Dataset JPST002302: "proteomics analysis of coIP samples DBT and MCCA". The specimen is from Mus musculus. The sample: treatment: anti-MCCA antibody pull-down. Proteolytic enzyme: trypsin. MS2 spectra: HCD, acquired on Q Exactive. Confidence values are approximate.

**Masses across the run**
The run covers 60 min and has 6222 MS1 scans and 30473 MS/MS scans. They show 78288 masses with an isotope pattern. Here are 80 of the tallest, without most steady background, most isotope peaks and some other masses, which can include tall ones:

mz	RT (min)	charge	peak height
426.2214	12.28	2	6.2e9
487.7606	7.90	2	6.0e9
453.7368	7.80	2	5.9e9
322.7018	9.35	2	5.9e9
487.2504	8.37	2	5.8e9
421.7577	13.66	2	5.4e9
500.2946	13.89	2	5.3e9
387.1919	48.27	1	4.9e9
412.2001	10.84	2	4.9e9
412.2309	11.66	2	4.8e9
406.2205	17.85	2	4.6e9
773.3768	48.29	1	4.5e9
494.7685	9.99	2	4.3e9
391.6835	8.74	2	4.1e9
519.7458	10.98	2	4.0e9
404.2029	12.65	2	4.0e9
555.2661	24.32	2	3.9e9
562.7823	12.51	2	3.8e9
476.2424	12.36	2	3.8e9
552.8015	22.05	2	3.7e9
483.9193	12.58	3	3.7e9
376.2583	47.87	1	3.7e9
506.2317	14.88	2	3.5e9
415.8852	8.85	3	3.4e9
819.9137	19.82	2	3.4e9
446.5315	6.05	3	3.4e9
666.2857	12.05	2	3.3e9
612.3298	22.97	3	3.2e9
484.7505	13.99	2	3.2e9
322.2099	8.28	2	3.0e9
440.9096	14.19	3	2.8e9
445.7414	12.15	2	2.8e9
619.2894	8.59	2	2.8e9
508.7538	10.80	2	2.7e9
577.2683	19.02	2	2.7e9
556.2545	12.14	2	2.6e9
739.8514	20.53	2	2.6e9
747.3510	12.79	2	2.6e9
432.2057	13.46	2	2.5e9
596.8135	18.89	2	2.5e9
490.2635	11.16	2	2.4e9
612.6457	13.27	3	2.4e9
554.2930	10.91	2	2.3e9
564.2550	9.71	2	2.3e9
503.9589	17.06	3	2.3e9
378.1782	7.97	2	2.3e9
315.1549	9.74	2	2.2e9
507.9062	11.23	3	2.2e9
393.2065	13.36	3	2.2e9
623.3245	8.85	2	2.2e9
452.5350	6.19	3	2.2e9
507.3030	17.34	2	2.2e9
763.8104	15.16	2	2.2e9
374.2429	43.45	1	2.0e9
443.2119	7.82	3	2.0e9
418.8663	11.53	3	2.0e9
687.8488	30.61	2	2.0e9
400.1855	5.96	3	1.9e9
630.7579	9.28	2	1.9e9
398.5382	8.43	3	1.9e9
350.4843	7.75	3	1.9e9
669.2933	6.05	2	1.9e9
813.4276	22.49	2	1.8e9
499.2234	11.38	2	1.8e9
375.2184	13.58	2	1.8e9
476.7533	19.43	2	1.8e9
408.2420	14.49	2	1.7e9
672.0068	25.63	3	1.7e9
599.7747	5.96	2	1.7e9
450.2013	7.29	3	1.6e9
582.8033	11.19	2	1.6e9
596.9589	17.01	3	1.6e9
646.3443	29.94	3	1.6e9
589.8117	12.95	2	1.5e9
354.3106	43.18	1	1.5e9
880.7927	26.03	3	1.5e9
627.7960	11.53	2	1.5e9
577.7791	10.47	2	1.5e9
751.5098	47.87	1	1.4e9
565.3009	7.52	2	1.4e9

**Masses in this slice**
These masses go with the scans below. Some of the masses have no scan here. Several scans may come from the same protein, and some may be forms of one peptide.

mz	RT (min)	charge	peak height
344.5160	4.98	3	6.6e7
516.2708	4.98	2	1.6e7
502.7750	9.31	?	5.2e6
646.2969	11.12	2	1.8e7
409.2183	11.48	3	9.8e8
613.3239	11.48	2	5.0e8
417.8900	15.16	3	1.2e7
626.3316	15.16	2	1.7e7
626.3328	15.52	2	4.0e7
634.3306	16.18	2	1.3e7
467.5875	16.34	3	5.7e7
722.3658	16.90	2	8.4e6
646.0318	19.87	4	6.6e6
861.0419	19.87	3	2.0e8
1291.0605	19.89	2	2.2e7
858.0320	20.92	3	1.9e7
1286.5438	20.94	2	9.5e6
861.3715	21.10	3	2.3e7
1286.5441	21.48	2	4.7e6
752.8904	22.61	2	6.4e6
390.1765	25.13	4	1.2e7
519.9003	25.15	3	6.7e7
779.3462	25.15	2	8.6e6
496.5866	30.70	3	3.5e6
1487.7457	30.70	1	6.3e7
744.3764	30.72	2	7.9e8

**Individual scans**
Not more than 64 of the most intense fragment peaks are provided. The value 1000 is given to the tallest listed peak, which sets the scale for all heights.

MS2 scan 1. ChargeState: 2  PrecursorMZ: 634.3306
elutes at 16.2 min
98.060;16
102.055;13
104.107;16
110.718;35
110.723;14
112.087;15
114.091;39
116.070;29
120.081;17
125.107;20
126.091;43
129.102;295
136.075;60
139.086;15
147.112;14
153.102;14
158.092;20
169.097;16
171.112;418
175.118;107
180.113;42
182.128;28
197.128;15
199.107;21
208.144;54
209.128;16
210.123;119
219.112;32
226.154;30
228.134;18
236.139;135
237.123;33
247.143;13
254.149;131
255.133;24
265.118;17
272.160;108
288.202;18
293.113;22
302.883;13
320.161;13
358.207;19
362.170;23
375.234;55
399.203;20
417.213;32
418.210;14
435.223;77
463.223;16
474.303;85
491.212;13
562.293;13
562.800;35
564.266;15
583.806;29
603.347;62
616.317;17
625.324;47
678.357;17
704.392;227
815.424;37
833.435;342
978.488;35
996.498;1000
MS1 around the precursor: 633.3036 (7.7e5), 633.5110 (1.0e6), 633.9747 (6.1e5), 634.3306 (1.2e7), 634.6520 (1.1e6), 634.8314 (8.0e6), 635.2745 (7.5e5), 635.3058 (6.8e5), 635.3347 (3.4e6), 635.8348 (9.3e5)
Call: (+42.01)-TKYETEVSLR [80%]; else TK(+42.01)YETEVSLR [10%]
Too few site-determining ions to place the modification firmly.
Peak assignments under the best match: 102.055 = immonium E | 112.087 = immonium R-17 | 116.070 = a1 | 136.075 = immonium Y | 158.092 = y1-17 | 175.118 = y1 | 254.149 = b2-18 | 255.133 = b2-17 | 265.118 = int(YE-28) | 272.160 = b2 | 288.202 = y2 | 293.113 = int(YE) | 358.207 = y3-17 | 375.234 = y3 | 417.213 = b3-18 | 435.223 = b3 | 474.303 = y4 | 562.800 = y9^2+ | 564.266 = b4 | 603.347 = y5 | 625.324 = parent-18^2+ | 704.392 = y6 | 815.424 = y7-18 | 833.435 = y7 | 978.488 = y8-18 | 996.498 = y8

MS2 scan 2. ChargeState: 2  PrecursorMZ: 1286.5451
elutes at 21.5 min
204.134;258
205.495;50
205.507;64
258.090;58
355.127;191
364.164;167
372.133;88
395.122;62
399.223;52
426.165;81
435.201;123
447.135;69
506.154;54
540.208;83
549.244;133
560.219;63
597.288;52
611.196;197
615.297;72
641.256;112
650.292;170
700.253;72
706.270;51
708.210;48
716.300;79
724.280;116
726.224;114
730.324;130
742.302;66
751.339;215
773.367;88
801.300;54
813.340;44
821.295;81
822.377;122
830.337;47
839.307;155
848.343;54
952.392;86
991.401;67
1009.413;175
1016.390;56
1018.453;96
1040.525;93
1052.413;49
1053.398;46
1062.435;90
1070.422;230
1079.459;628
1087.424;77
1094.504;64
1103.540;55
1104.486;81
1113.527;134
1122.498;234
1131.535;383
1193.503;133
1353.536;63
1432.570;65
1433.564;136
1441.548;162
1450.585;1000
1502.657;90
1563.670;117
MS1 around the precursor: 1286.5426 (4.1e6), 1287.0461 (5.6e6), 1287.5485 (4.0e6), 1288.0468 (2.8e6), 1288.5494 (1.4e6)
Call: GLLDSEDC(+47.98)KLPC(+57.02)NPC(+57.02)ATTNAC(+57.02)GK [80%]; else something else [20%]
Peak assignments: 204.134 = y2 | 258.090 = int(PC(+57.02)) | 364.164 = y3 | 372.133 = int(PC(+57.02)N) | 395.122 = int(DC(+47.98)K) | 399.223 = b4 | 435.201 = y4 | 447.135 = int(DSED) | 549.244 = y5 | 597.288 = b6-18 | 615.297 = b6 | 650.292 = y6 | 700.253 = int(PC(+57.02)NPC(+57.02)A) | 730.324 = b7 | 751.339 = y7 | 822.377 = y8 | 991.401 = b9-18 | 1009.413 = b9 | 1062.435 = y10-17 | 1079.459 = y10 | 1087.424 = y19^2+ | 1094.504 = a10 | 1104.486 = b10-18 | 1122.498 = b10 | 1193.503 = y11 | 1353.536 = y12 | 1432.570 = y13-18 | 1433.564 = y13-17 | 1450.585 = y13 | 1563.670 = y14

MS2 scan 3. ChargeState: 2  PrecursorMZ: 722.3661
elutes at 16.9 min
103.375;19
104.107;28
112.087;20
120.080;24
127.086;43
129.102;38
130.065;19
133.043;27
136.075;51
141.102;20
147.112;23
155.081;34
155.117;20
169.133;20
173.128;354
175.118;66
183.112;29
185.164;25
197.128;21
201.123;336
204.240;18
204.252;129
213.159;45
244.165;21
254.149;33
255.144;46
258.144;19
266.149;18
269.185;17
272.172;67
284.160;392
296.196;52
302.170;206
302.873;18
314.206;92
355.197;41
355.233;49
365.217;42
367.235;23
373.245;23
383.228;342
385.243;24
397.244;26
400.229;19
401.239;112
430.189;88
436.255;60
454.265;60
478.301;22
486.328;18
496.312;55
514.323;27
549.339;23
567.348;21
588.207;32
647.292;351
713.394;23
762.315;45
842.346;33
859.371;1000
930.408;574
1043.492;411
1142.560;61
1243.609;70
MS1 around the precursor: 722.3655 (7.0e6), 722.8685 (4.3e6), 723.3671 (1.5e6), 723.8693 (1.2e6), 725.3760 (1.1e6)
Call: SITVLAPDSC(+57.02)QPR [99%]
Peak assignments: 112.087 = immonium R-17 | 133.043 = immonium C(cam) | 173.128 = a2 | 175.118 = y1 | 183.112 = b2-18 | 185.164 = int(VL-28) | 201.123 = b2 | 213.159 = int(VL) | 255.144 = y2-17 | 272.172 = y2 | 284.160 = b3-18 | 296.196 = int(ITV-18) | 302.170 = b3 | 314.206 = int(ITV) | 373.245 = a4 | 383.228 = b4-18 | 385.243 = int(TVLA) | 400.229 = y3 | 401.239 = b4 | 430.189 = y7^2+ | 486.328 = a5 | 496.312 = b5-18 | 514.323 = b5 | 567.348 = b6-18 | 588.207 = int(PDSC(+57.02)Q) | 647.292 = y5 | 762.315 = y6 | 842.346 = y7-17 | 859.371 = y7 | 930.408 = y8 | 1043.492 = y9 | 1142.560 = y10 | 1243.609 = y11

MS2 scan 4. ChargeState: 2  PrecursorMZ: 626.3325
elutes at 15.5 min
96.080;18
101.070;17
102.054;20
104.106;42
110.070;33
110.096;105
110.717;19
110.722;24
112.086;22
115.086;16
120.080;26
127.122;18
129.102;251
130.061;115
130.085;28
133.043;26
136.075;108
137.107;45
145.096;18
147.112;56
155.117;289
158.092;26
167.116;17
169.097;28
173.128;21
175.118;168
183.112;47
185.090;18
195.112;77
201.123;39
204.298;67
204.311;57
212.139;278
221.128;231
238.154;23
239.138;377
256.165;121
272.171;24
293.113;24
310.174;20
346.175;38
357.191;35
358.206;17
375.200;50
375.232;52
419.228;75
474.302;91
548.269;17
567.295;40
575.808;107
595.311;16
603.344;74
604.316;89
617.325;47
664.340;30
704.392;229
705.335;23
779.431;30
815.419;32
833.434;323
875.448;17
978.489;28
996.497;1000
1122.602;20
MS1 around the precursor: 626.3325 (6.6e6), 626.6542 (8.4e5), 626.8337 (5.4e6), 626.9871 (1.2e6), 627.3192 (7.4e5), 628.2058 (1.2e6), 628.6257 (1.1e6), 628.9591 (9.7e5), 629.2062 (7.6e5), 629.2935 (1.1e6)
Call: no reliable match

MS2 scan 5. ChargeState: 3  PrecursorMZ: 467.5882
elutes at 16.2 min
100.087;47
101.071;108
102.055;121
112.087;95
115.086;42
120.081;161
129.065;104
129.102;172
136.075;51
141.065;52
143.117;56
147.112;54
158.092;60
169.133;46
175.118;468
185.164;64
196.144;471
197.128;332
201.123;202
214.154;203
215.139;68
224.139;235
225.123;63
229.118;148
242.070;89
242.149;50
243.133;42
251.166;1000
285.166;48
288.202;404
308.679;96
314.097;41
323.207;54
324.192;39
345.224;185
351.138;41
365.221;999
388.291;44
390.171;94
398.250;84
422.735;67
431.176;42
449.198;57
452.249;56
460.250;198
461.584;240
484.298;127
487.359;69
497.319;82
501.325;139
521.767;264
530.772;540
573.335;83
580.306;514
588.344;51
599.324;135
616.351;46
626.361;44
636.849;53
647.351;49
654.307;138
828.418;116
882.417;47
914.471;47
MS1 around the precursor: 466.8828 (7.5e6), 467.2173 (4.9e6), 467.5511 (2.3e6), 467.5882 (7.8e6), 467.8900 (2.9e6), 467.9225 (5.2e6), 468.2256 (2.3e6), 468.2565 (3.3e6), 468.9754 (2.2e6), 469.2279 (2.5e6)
Call: QLVESDIN(+0.98)GLRR [50%]; else QLVESDLN(+0.98)GLRR [50%]
Mass alone cannot separate the I and L versions.
Peak assignments under the best match: 101.071 = a1 | 102.055 = immonium E | 112.087 = immonium R-17 | 158.092 = y1-17 | 175.118 = y1 | 201.123 = int(VE-28) | 214.154 = a2 | 224.139 = b2-18 | 225.123 = b2-17 | 229.118 = int(VE) | 242.149 = b2 | 251.166 = y4^2+ | 308.679 = y5^2+ | 323.207 = b3-18 | 324.192 = b3-17 | 365.221 = y6^2+ | 422.735 = y7^2+ | 431.176 = int(VESD) | 452.249 = b4-18 | 461.584 = parent-18^3+ | 484.298 = y4-17 | 501.325 = y4 | 521.767 = y9-18^2+ | 530.772 = y9^2+ | 580.306 = y10^2+ | 599.324 = y5-17 | 616.351 = y5 | 636.849 = y11^2+ | 654.307 = b6-18 | 882.417 = b8-18 | 914.471 = y8-17

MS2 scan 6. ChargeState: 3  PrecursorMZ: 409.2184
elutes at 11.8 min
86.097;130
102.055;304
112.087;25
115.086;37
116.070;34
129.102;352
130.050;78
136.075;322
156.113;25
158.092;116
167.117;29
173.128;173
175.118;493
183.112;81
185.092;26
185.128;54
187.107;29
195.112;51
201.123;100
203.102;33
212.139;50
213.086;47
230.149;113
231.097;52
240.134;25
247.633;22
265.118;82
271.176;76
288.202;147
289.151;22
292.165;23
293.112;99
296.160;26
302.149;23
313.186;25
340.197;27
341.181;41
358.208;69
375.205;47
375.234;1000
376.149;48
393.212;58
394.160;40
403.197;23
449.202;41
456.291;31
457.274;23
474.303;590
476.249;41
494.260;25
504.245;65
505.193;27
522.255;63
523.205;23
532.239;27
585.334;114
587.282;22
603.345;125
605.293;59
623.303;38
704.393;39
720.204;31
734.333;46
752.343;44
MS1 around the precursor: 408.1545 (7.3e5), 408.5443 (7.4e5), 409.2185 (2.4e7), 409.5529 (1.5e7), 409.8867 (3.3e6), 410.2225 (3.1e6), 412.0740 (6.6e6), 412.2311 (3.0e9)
Call: TKYETEVSLR [98%]
Peak assignments: 86.097 = immonium L/I | 102.055 = immonium E | 112.087 = immonium R-17 | 136.075 = immonium Y | 158.092 = y1-17 | 173.128 = int(SL-28) | 175.118 = y1 | 183.112 = int(SL-18) | 187.107 = int(VS) | 201.123 = int(SL) | 203.102 = int(ET-28) | 212.139 = b2-18 | 213.086 = int(ET-18) | 230.149 = b2 | 231.097 = int(ET) | 265.118 = int(YE-28) | 271.176 = y2-17 | 288.202 = y2 | 292.165 = int(KY) | 293.112 = int(YE) | 358.208 = y3-17 | 375.205 = b3-18 | 375.234 = y3 | 376.149 = int(YET-18) | 393.212 = b3 | 394.160 = int(YET) | 456.291 = y4-18 | 457.274 = y4-17 | 474.303 = y4 | 494.260 = a4 | 504.245 = b4-18 | 522.255 = b4 | 523.205 = int(YETE) | 585.334 = y5-18 | 603.345 = y5 | 605.293 = b5-18 | 623.303 = b5 | 704.393 = y6 | 734.333 = b6-18 | 752.343 = b6

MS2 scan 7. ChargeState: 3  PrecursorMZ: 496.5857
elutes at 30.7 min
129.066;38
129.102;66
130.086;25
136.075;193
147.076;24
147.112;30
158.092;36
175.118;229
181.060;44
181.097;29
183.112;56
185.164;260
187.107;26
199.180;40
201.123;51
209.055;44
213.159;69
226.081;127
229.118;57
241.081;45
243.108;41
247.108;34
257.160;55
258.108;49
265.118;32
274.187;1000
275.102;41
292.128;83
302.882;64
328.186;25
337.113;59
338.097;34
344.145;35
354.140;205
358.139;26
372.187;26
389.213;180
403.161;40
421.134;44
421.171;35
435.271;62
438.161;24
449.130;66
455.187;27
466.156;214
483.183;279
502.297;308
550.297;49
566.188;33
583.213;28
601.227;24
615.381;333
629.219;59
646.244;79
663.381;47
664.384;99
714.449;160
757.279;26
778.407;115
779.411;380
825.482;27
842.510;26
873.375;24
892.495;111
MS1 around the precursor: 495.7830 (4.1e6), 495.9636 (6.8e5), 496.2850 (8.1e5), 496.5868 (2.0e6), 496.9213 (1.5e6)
Call: (-17.03)-QNQEYQVLLDVR [99%]
Peak assignments: 136.075 = immonium Y | 158.092 = y1-17 | 175.118 = y1 | 185.164 = int(VL-28) | 201.123 = int(LD-28) | 209.055 = b2-17 | 213.159 = int(VL) | 226.081 = b2 | 229.118 = int(LD) | 243.108 = int(NQ) | 257.160 = y2-17 | 258.108 = int(QE) | 274.187 = y2 | 292.128 = int(YQ) | 328.186 = int(LDV) | 337.113 = b3-17 | 354.140 = b3 | 372.187 = y3-17 | 389.213 = y3 | 403.161 = int(QEY-18) | 421.171 = int(QEY) | 455.187 = a4 | 466.156 = b4-17 | 483.183 = b4 | 502.297 = y4 | 615.381 = y5 | 629.219 = b5-17 | 646.244 = b5 | 714.449 = y6 | 757.279 = b6-17 | 825.482 = y7-17 | 842.510 = y7 | 873.375 = b7

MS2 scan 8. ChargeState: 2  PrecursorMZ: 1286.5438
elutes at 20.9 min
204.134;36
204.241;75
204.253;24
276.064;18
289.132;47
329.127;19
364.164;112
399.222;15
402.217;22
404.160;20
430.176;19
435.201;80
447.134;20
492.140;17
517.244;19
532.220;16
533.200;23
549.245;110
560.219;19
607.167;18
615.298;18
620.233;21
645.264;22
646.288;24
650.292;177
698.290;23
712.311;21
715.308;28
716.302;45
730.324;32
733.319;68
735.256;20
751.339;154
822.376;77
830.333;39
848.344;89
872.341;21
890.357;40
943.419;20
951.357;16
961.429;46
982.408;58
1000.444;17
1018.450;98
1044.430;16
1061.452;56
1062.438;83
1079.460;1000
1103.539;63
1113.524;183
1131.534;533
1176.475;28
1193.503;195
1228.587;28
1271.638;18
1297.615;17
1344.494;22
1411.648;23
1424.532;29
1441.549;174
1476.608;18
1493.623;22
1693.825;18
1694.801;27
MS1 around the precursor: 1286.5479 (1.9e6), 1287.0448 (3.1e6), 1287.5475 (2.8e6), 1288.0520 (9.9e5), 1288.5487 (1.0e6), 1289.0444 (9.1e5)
Call: GLLDSEDC(+57.02)KLPC(+47.98)NPC(+57.02)ATTNAC(+57.02)GK [90%]
Peak assignments: 204.134 = y2 | 276.064 = int(DC(+57.02)) | 289.132 = int(C(+57.02)K) | 329.127 = int(PC(+57.02)A) | 364.164 = y3 | 399.222 = b4 | 402.217 = int(C(+57.02)KL) | 404.160 = int(DC(+57.02)K) | 430.176 = int(PC(+57.02)AT) | 435.201 = y4 | 447.134 = int(DSED) | 492.140 = int(SEDC(+57.02)) | 517.244 = int(DC(+57.02)KL) | 532.220 = y5-17 | 533.200 = int(EDC(+57.02)K) | 549.245 = y5 | 615.298 = b6 | 645.264 = int(PC(+57.02)ATTN) | 650.292 = y6 | 712.311 = b7-18 | 730.324 = b7 | 751.339 = y7 | 822.376 = y8 | 872.341 = b8-18 | 890.357 = b8 | 982.408 = y9 | 1000.444 = b9-18 | 1018.450 = b9 | 1061.452 = y10-18 | 1062.438 = y10-17 | 1079.460 = y10 | 1103.539 = a10 | 1113.524 = b10-18 | 1131.534 = b10 | 1176.475 = y11-17 | 1193.503 = y11 | 1228.587 = b11 | 1344.494 = y12 | 1424.532 = y13-17 | 1441.549 = y13 | 1476.608 = b13-17 | 1493.623 = b13

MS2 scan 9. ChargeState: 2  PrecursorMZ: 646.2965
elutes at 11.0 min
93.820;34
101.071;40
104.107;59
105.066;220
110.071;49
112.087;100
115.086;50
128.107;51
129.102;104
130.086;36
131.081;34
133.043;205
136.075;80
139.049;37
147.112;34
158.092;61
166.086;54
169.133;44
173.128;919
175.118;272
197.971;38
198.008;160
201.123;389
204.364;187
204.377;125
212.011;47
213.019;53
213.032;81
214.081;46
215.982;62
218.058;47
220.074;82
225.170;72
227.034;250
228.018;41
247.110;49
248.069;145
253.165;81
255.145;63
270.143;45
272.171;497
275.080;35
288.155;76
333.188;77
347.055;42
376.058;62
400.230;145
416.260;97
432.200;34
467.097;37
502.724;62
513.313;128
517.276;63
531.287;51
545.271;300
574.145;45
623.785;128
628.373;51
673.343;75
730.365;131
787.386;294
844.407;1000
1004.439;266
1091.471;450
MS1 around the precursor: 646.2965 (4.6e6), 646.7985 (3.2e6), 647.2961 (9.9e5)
Call: SLSC(+57.02)GGGC(+57.02)LQPR [99%]
Peak assignments: 101.071 = immonium Q | 112.087 = immonium R-17 | 133.043 = immonium C(cam) | 158.092 = y1-17 | 173.128 = a2 | 175.118 = y1 | 201.123 = b2 | 218.058 = int(C(+57.02)G) | 220.074 = int(SC(+57.02)-28) | 248.069 = int(SC(+57.02)) | 255.145 = y2-17 | 270.143 = b3-18 | 272.171 = y2 | 275.080 = int(C(+57.02)GG) | 288.155 = b3 | 400.230 = y3 | 502.724 = y9^2+ | 513.313 = y4 | 673.343 = y5 | 730.365 = y6 | 787.386 = y7 | 844.407 = y8 | 1004.439 = y9 | 1091.471 = y10

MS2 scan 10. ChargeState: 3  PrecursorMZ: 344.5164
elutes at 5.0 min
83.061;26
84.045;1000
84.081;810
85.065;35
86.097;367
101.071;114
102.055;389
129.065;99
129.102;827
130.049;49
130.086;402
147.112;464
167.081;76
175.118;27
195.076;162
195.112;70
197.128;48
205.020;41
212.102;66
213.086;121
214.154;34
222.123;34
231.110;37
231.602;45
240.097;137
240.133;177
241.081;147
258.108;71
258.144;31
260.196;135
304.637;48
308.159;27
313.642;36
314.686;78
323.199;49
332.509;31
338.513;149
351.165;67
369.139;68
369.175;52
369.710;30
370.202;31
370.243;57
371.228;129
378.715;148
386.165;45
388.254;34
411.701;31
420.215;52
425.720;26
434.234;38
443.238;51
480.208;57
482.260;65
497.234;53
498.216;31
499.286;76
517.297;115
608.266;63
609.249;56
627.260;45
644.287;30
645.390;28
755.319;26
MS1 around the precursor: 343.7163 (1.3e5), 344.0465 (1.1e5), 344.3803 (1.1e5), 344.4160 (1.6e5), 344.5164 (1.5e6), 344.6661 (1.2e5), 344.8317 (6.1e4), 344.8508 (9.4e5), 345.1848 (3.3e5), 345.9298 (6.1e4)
Call: QEEKEQIK [99%]
Peak assignments: 84.045 = immonium E-18 | 84.081 = immonium K-17 | 86.097 = immonium L/I | 101.071 = a1 | 102.055 = immonium E | 129.102 = y1-18 | 130.086 = y1-17 | 147.112 = y1 | 240.097 = b2-18 | 241.081 = b2-17 | 258.108 = b2 | 260.196 = y2 | 313.642 = b5-18^2+ | 314.686 = y5-17^2+ | 323.199 = y5^2+ | 338.513 = parent-18^3+ | 369.139 = b3-18 | 370.243 = y3-18 | 371.228 = y3-17 | 378.715 = y6-18^2+ | 388.254 = y3 | 443.238 = y7-18^2+ | 497.234 = b4-18 | 498.216 = b4-17 | 499.286 = y4-18 | 517.297 = y4 | 627.260 = b5-17 | 644.287 = b5 | 645.390 = y5 | 755.319 = b6-17

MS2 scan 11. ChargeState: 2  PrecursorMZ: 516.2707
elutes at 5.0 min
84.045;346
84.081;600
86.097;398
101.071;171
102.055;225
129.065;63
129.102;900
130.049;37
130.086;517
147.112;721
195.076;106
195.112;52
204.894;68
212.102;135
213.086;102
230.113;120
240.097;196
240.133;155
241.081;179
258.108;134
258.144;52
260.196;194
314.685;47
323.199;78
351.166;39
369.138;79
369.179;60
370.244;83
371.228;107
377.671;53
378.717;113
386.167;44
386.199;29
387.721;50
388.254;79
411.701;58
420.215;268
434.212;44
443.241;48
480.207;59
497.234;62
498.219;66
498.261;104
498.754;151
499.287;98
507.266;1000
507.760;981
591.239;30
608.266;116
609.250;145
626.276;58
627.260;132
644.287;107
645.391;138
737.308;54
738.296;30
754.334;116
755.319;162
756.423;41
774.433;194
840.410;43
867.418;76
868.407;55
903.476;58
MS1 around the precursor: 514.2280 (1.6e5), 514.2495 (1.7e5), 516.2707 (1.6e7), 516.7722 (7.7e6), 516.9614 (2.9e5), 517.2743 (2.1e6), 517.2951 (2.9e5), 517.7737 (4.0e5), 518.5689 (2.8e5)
Same neutral mass as scan 10, in a different charge state and at about the same time. Recurring here: scan 10's b2, b5, y1, y2, y3, y5 and y5^2+.
Call: QEEKEQIK [99%]
Peak assignments: 84.045 = immonium E-18 | 84.081 = immonium K-17 | 86.097 = immonium L/I | 101.071 = a1 | 102.055 = immonium E | 129.102 = y1-18 | 130.086 = y1-17 | 147.112 = y1 | 230.113 = a2 | 240.097 = b2-18 | 240.133 = int(EK-18) | 241.081 = b2-17 | 258.108 = b2 | 258.144 = int(EK) | 260.196 = y2 | 314.685 = y5-17^2+ | 323.199 = y5^2+ | 369.138 = b3-18 | 370.244 = y3-18 | 371.228 = y3-17 | 377.671 = b6-18^2+ | 378.717 = y6-18^2+ | 386.199 = int(KEQ) | 387.721 = y6^2+ | 388.254 = y3 | 434.212 = b7-18^2+ | 443.241 = y7-18^2+ | 497.234 = b4-18 | 498.219 = b4-17 | 499.287 = y4-18 | 507.266 = parent-18^2+ | 507.760 = parent-17^2+ | 626.276 = b5-18 | 627.260 = b5-17 | 644.287 = b5 | 645.391 = y5 | 754.334 = b6-18 | 755.319 = b6-17 | 756.423 = y6-18 | 774.433 = y6 | 867.418 = b7-18 | 868.407 = b7-17 | 903.476 = y7

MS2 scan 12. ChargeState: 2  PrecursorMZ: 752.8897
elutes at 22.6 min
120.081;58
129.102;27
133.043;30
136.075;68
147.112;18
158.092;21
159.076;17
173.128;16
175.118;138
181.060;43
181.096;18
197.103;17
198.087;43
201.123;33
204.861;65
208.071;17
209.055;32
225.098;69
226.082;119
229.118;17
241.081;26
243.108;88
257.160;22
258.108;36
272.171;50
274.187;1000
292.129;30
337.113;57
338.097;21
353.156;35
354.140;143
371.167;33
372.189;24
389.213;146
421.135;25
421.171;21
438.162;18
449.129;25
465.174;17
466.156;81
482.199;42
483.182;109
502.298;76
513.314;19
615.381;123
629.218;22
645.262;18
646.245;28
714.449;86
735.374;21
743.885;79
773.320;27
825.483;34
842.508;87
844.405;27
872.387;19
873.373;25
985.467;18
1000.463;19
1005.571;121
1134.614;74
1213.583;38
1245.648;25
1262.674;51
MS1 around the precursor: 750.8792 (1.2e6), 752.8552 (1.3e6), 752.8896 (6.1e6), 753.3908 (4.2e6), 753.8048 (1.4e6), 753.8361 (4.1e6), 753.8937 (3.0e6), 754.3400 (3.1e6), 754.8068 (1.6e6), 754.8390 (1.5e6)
Against scan 7, the neutral mass is about 17.03 Da heavier. The peaks in common include scan 7's y1, y2, y3, y4, y5, y6 and y7. Moved by the same mass: scan 7's b2 to 243.108, b3 to 371.167.
Call: QNQEYQVLLDVR [99%]
Peak assignments: 136.075 = immonium Y | 158.092 = y1-17 | 175.118 = y1 | 201.123 = int(LD-28) | 225.098 = b2-18 | 226.082 = b2-17 | 229.118 = int(LD) | 243.108 = b2 | 257.160 = y2-17 | 258.108 = int(QE) | 274.187 = y2 | 292.129 = int(YQ) | 353.156 = b3-18 | 354.140 = b3-17 | 371.167 = b3 | 372.189 = y3-17 | 389.213 = y3 | 421.171 = int(QEY) | 482.199 = b4-18 | 483.182 = b4-17 | 502.298 = y4 | 615.381 = y5 | 645.262 = b5-18 | 646.245 = b5-17 | 714.449 = y6 | 743.885 = parent-18^2+ | 773.320 = b6-18 | 825.483 = y7-17 | 842.508 = y7 | 872.387 = b7-18 | 873.373 = b7-17 | 985.467 = b8-18 | 1005.571 = y8 | 1134.614 = y9 | 1213.583 = b10-18 | 1245.648 = y10-17 | 1262.674 = y10

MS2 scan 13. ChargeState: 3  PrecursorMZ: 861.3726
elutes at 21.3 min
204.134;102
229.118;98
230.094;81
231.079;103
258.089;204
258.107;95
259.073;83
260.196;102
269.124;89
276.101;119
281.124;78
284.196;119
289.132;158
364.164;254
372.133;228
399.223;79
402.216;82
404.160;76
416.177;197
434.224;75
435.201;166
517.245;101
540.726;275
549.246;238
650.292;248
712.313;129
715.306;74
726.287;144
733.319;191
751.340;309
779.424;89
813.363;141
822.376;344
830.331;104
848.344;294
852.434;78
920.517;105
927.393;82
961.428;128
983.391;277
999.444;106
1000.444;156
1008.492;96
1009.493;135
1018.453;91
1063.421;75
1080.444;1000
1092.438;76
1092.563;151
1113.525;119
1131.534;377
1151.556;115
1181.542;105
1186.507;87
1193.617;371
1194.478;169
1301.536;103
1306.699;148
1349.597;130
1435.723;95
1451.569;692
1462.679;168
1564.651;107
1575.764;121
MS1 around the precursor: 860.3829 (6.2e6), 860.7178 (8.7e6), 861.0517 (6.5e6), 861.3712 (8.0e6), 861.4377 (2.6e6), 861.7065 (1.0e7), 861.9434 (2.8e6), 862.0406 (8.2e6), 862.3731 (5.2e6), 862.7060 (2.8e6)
Call: no confident match

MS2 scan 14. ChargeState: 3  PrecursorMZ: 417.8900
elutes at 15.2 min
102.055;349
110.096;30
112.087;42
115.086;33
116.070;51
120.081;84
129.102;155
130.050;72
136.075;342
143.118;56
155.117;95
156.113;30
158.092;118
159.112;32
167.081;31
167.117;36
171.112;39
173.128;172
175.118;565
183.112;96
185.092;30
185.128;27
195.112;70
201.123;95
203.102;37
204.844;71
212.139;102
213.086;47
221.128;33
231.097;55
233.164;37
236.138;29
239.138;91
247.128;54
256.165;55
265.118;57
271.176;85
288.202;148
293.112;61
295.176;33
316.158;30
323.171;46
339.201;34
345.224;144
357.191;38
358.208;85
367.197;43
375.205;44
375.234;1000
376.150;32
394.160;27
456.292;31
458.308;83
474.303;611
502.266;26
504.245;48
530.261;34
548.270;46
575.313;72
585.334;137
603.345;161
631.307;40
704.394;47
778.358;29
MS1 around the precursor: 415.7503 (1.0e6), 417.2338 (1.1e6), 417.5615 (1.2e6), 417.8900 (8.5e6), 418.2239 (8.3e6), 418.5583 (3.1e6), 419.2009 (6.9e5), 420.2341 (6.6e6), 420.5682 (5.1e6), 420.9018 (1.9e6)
Compared with scan 6, this peptide measures about 26.01 Da heavier. Recurring here: that scan's y1, y2, y3, y4, y5 and y6. Moved by the same mass: scan 6's b2 to 256.165, b4 to 548.270, b6 to 778.358.
Call: (+26.02)-TKYETEVSLR [85%]; else something else [15%]
Peak assignments: 102.055 = immonium E | 112.087 = immonium R-17 | 136.075 = immonium Y | 158.092 = y1-17 | 173.128 = int(SL-28) | 175.118 = y1 | 183.112 = int(SL-18) | 201.123 = int(SL) | 203.102 = int(ET-28) | 213.086 = int(ET-18) | 231.097 = int(ET) | 239.138 = b2-17 | 256.165 = b2 | 265.118 = int(YE-28) | 271.176 = y2-17 | 288.202 = y2 | 293.112 = int(YE) | 316.158 = b5-18^2+ | 358.208 = y3-17 | 375.234 = y3 | 376.150 = int(YET-18) | 394.160 = int(YET) | 456.292 = y4-18 | 474.303 = y4 | 530.261 = b4-18 | 548.270 = b4 | 585.334 = y5-18 | 603.345 = y5 | 631.307 = b5-18 | 704.394 = y6 | 778.358 = b6

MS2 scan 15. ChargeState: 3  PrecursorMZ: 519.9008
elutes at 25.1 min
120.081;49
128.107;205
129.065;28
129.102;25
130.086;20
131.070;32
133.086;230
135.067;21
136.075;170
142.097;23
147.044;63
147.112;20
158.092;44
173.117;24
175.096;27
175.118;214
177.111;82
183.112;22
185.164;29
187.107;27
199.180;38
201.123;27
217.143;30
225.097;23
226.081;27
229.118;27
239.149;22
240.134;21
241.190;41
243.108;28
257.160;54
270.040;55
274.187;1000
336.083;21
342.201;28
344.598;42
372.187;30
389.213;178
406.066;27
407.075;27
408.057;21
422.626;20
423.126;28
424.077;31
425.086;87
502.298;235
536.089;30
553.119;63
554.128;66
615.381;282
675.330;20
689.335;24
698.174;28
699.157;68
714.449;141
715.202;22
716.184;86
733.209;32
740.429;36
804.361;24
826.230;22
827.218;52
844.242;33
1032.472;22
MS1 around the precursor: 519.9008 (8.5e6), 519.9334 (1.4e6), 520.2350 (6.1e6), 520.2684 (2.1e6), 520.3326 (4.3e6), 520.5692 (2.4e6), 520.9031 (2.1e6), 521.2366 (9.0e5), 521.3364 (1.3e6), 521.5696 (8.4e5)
Compared with scan 12, this peptide measures about 52.92 Da heavier. The peaks in common include scan 12's b2, y1, y2, y3, y4, y5 and y6.
Call: QNQEYQVLLDVR with an iron(III) ion in place of three protons (+52.911 Da); the site is not settled [90%]
Peak assignments: 136.075 = immonium Y | 158.092 = y1-17 | 175.118 = y1 | 201.123 = int(LD-28) | 225.097 = b2-18 | 226.081 = b2-17 | 229.118 = int(LD) | 243.108 = b2 | 257.160 = y2-17 | 274.187 = y2 | 342.201 = int(LLD) | 372.187 = y3-17 | 389.213 = y3 | 502.298 = y4 | 536.089 = b4-17 | 553.119 = b4 | 615.381 = y5 | 698.174 = b5-18 | 699.157 = b5-17 | 714.449 = y6 | 716.184 = b5 | 826.230 = b6-18 | 827.218 = b6-17 | 844.242 = b6

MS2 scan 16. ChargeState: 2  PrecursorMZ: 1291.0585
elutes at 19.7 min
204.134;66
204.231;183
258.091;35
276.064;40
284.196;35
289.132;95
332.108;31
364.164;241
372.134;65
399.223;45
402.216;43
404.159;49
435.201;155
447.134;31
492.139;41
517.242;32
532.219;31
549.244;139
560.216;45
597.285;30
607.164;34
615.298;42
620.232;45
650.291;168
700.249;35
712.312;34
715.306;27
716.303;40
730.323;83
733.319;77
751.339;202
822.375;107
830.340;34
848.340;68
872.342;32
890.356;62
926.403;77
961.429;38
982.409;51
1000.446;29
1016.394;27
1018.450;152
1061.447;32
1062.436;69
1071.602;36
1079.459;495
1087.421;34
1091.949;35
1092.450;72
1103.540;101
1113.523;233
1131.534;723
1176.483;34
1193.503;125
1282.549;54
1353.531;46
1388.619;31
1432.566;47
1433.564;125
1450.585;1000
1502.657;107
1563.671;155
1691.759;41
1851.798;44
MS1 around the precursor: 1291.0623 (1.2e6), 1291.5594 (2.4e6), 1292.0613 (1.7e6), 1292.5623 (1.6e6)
Relative to scan 8, this peptide measures about 9.03 Da heavier. The peaks in common include scan 8's y4, y5, y6, y7, y8, y9, y10 and y11. Moved by the same mass: that scan's b13 to 1502.657, y12 to 1353.531, y13 to 1450.585.
Call: GLLDSEDC(+57.02)KLPC(+57.02)NPC(+57.02)ATTNAC(+57.02)GK [99%]
Peak assignments: 204.134 = y2 | 258.091 = int(PC(+57.02)) | 276.064 = int(DC(+57.02)) | 284.196 = b3 | 289.132 = int(C(+57.02)K) | 332.108 = int(DSE) | 364.164 = y3 | 372.134 = int(PC(+57.02)N) | 399.223 = b4 | 402.216 = int(C(+57.02)KL) | 404.159 = int(DC(+57.02)K) | 435.201 = y4 | 447.134 = int(DSED) | 492.139 = int(SEDC(+57.02)) | 517.242 = int(DC(+57.02)KL) | 532.219 = y5-17 | 549.244 = y5 | 597.285 = b6-18 | 615.298 = b6 | 650.291 = y6 | 700.249 = int(PC(+57.02)NPC(+57.02)A) | 712.312 = b7-18 | 730.323 = b7 | 751.339 = y7 | 822.375 = y8 | 872.342 = b8-18 | 890.356 = b8 | 926.403 = y16^2+ | 982.409 = y9 | 1000.446 = b9-18 | 1018.450 = b9 | 1061.447 = y10-18 | 1062.436 = y10-17 | 1079.459 = y10 | 1091.949 = y19^2+ | 1092.450 = y19^2+ M+1 | 1103.540 = a10 | 1113.523 = b10-18 | 1131.534 = b10 | 1176.483 = y11-17 | 1193.503 = y11 | 1282.549 = parent-17^2+ | 1353.531 = y12 | 1388.619 = b12 | 1432.566 = y13-18 | 1433.564 = y13-17 | 1450.585 = y13 | 1502.657 = b13 | 1563.671 = y14 | 1691.759 = y15 | 1851.798 = y16

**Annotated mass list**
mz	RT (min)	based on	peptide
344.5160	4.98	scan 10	QEEKEQIK
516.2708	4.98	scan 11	QEEKEQIK
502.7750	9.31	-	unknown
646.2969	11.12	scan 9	SLSC(+57.02)GGGC(+57.02)LQPR
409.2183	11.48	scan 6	TKYETEVSLR
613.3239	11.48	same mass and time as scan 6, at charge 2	TKYETEVSLR
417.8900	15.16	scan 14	(+26.02)-TKYETEVSLR
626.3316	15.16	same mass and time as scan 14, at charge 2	(+26.02)-TKYETEVSLR
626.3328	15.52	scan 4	unknown
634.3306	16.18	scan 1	(+42.01)-TKYETEVSLR (site uncertain)
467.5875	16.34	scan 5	QLVESDIN(+0.98)GLRR (I or L uncertain)
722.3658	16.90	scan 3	SITVLAPDSC(+57.02)QPR
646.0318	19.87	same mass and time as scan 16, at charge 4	GLLDSEDC(+57.02)KLPC(+57.02)NPC(+57.02)ATTNAC(+57.02)GK
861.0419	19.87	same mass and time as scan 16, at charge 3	GLLDSEDC(+57.02)KLPC(+57.02)NPC(+57.02)ATTNAC(+57.02)GK
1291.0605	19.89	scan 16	GLLDSEDC(+57.02)KLPC(+57.02)NPC(+57.02)ATTNAC(+57.02)GK
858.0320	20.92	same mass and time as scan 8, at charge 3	GLLDSEDC(+57.02)KLPC(+47.98)NPC(+57.02)ATTNAC(+57.02)GK
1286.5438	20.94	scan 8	GLLDSEDC(+57.02)KLPC(+47.98)NPC(+57.02)ATTNAC(+57.02)GK
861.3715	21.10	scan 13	unknown
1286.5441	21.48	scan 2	GLLDSEDC(+47.98)KLPC(+57.02)NPC(+57.02)ATTNAC(+57.02)GK (uncertain)
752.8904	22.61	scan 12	QNQEYQVLLDVR
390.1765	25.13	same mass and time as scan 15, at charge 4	QNQEYQVLLDVR + an iron(III) ion in place of three protons (+52.911 Da) (site open)
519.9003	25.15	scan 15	QNQEYQVLLDVR with an iron(III) ion in place of three protons (+52.911 Da); the site is not settled
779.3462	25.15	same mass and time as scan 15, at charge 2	QNQEYQVLLDVR and an iron(III) ion in place of three protons (+52.911 Da), position not fixed by the fragments
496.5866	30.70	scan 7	(-17.03)-QNQEYQVLLDVR
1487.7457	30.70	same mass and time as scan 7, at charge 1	(-17.03)-QNQEYQVLLDVR
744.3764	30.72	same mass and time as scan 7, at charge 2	(-17.03)-QNQEYQVLLDVR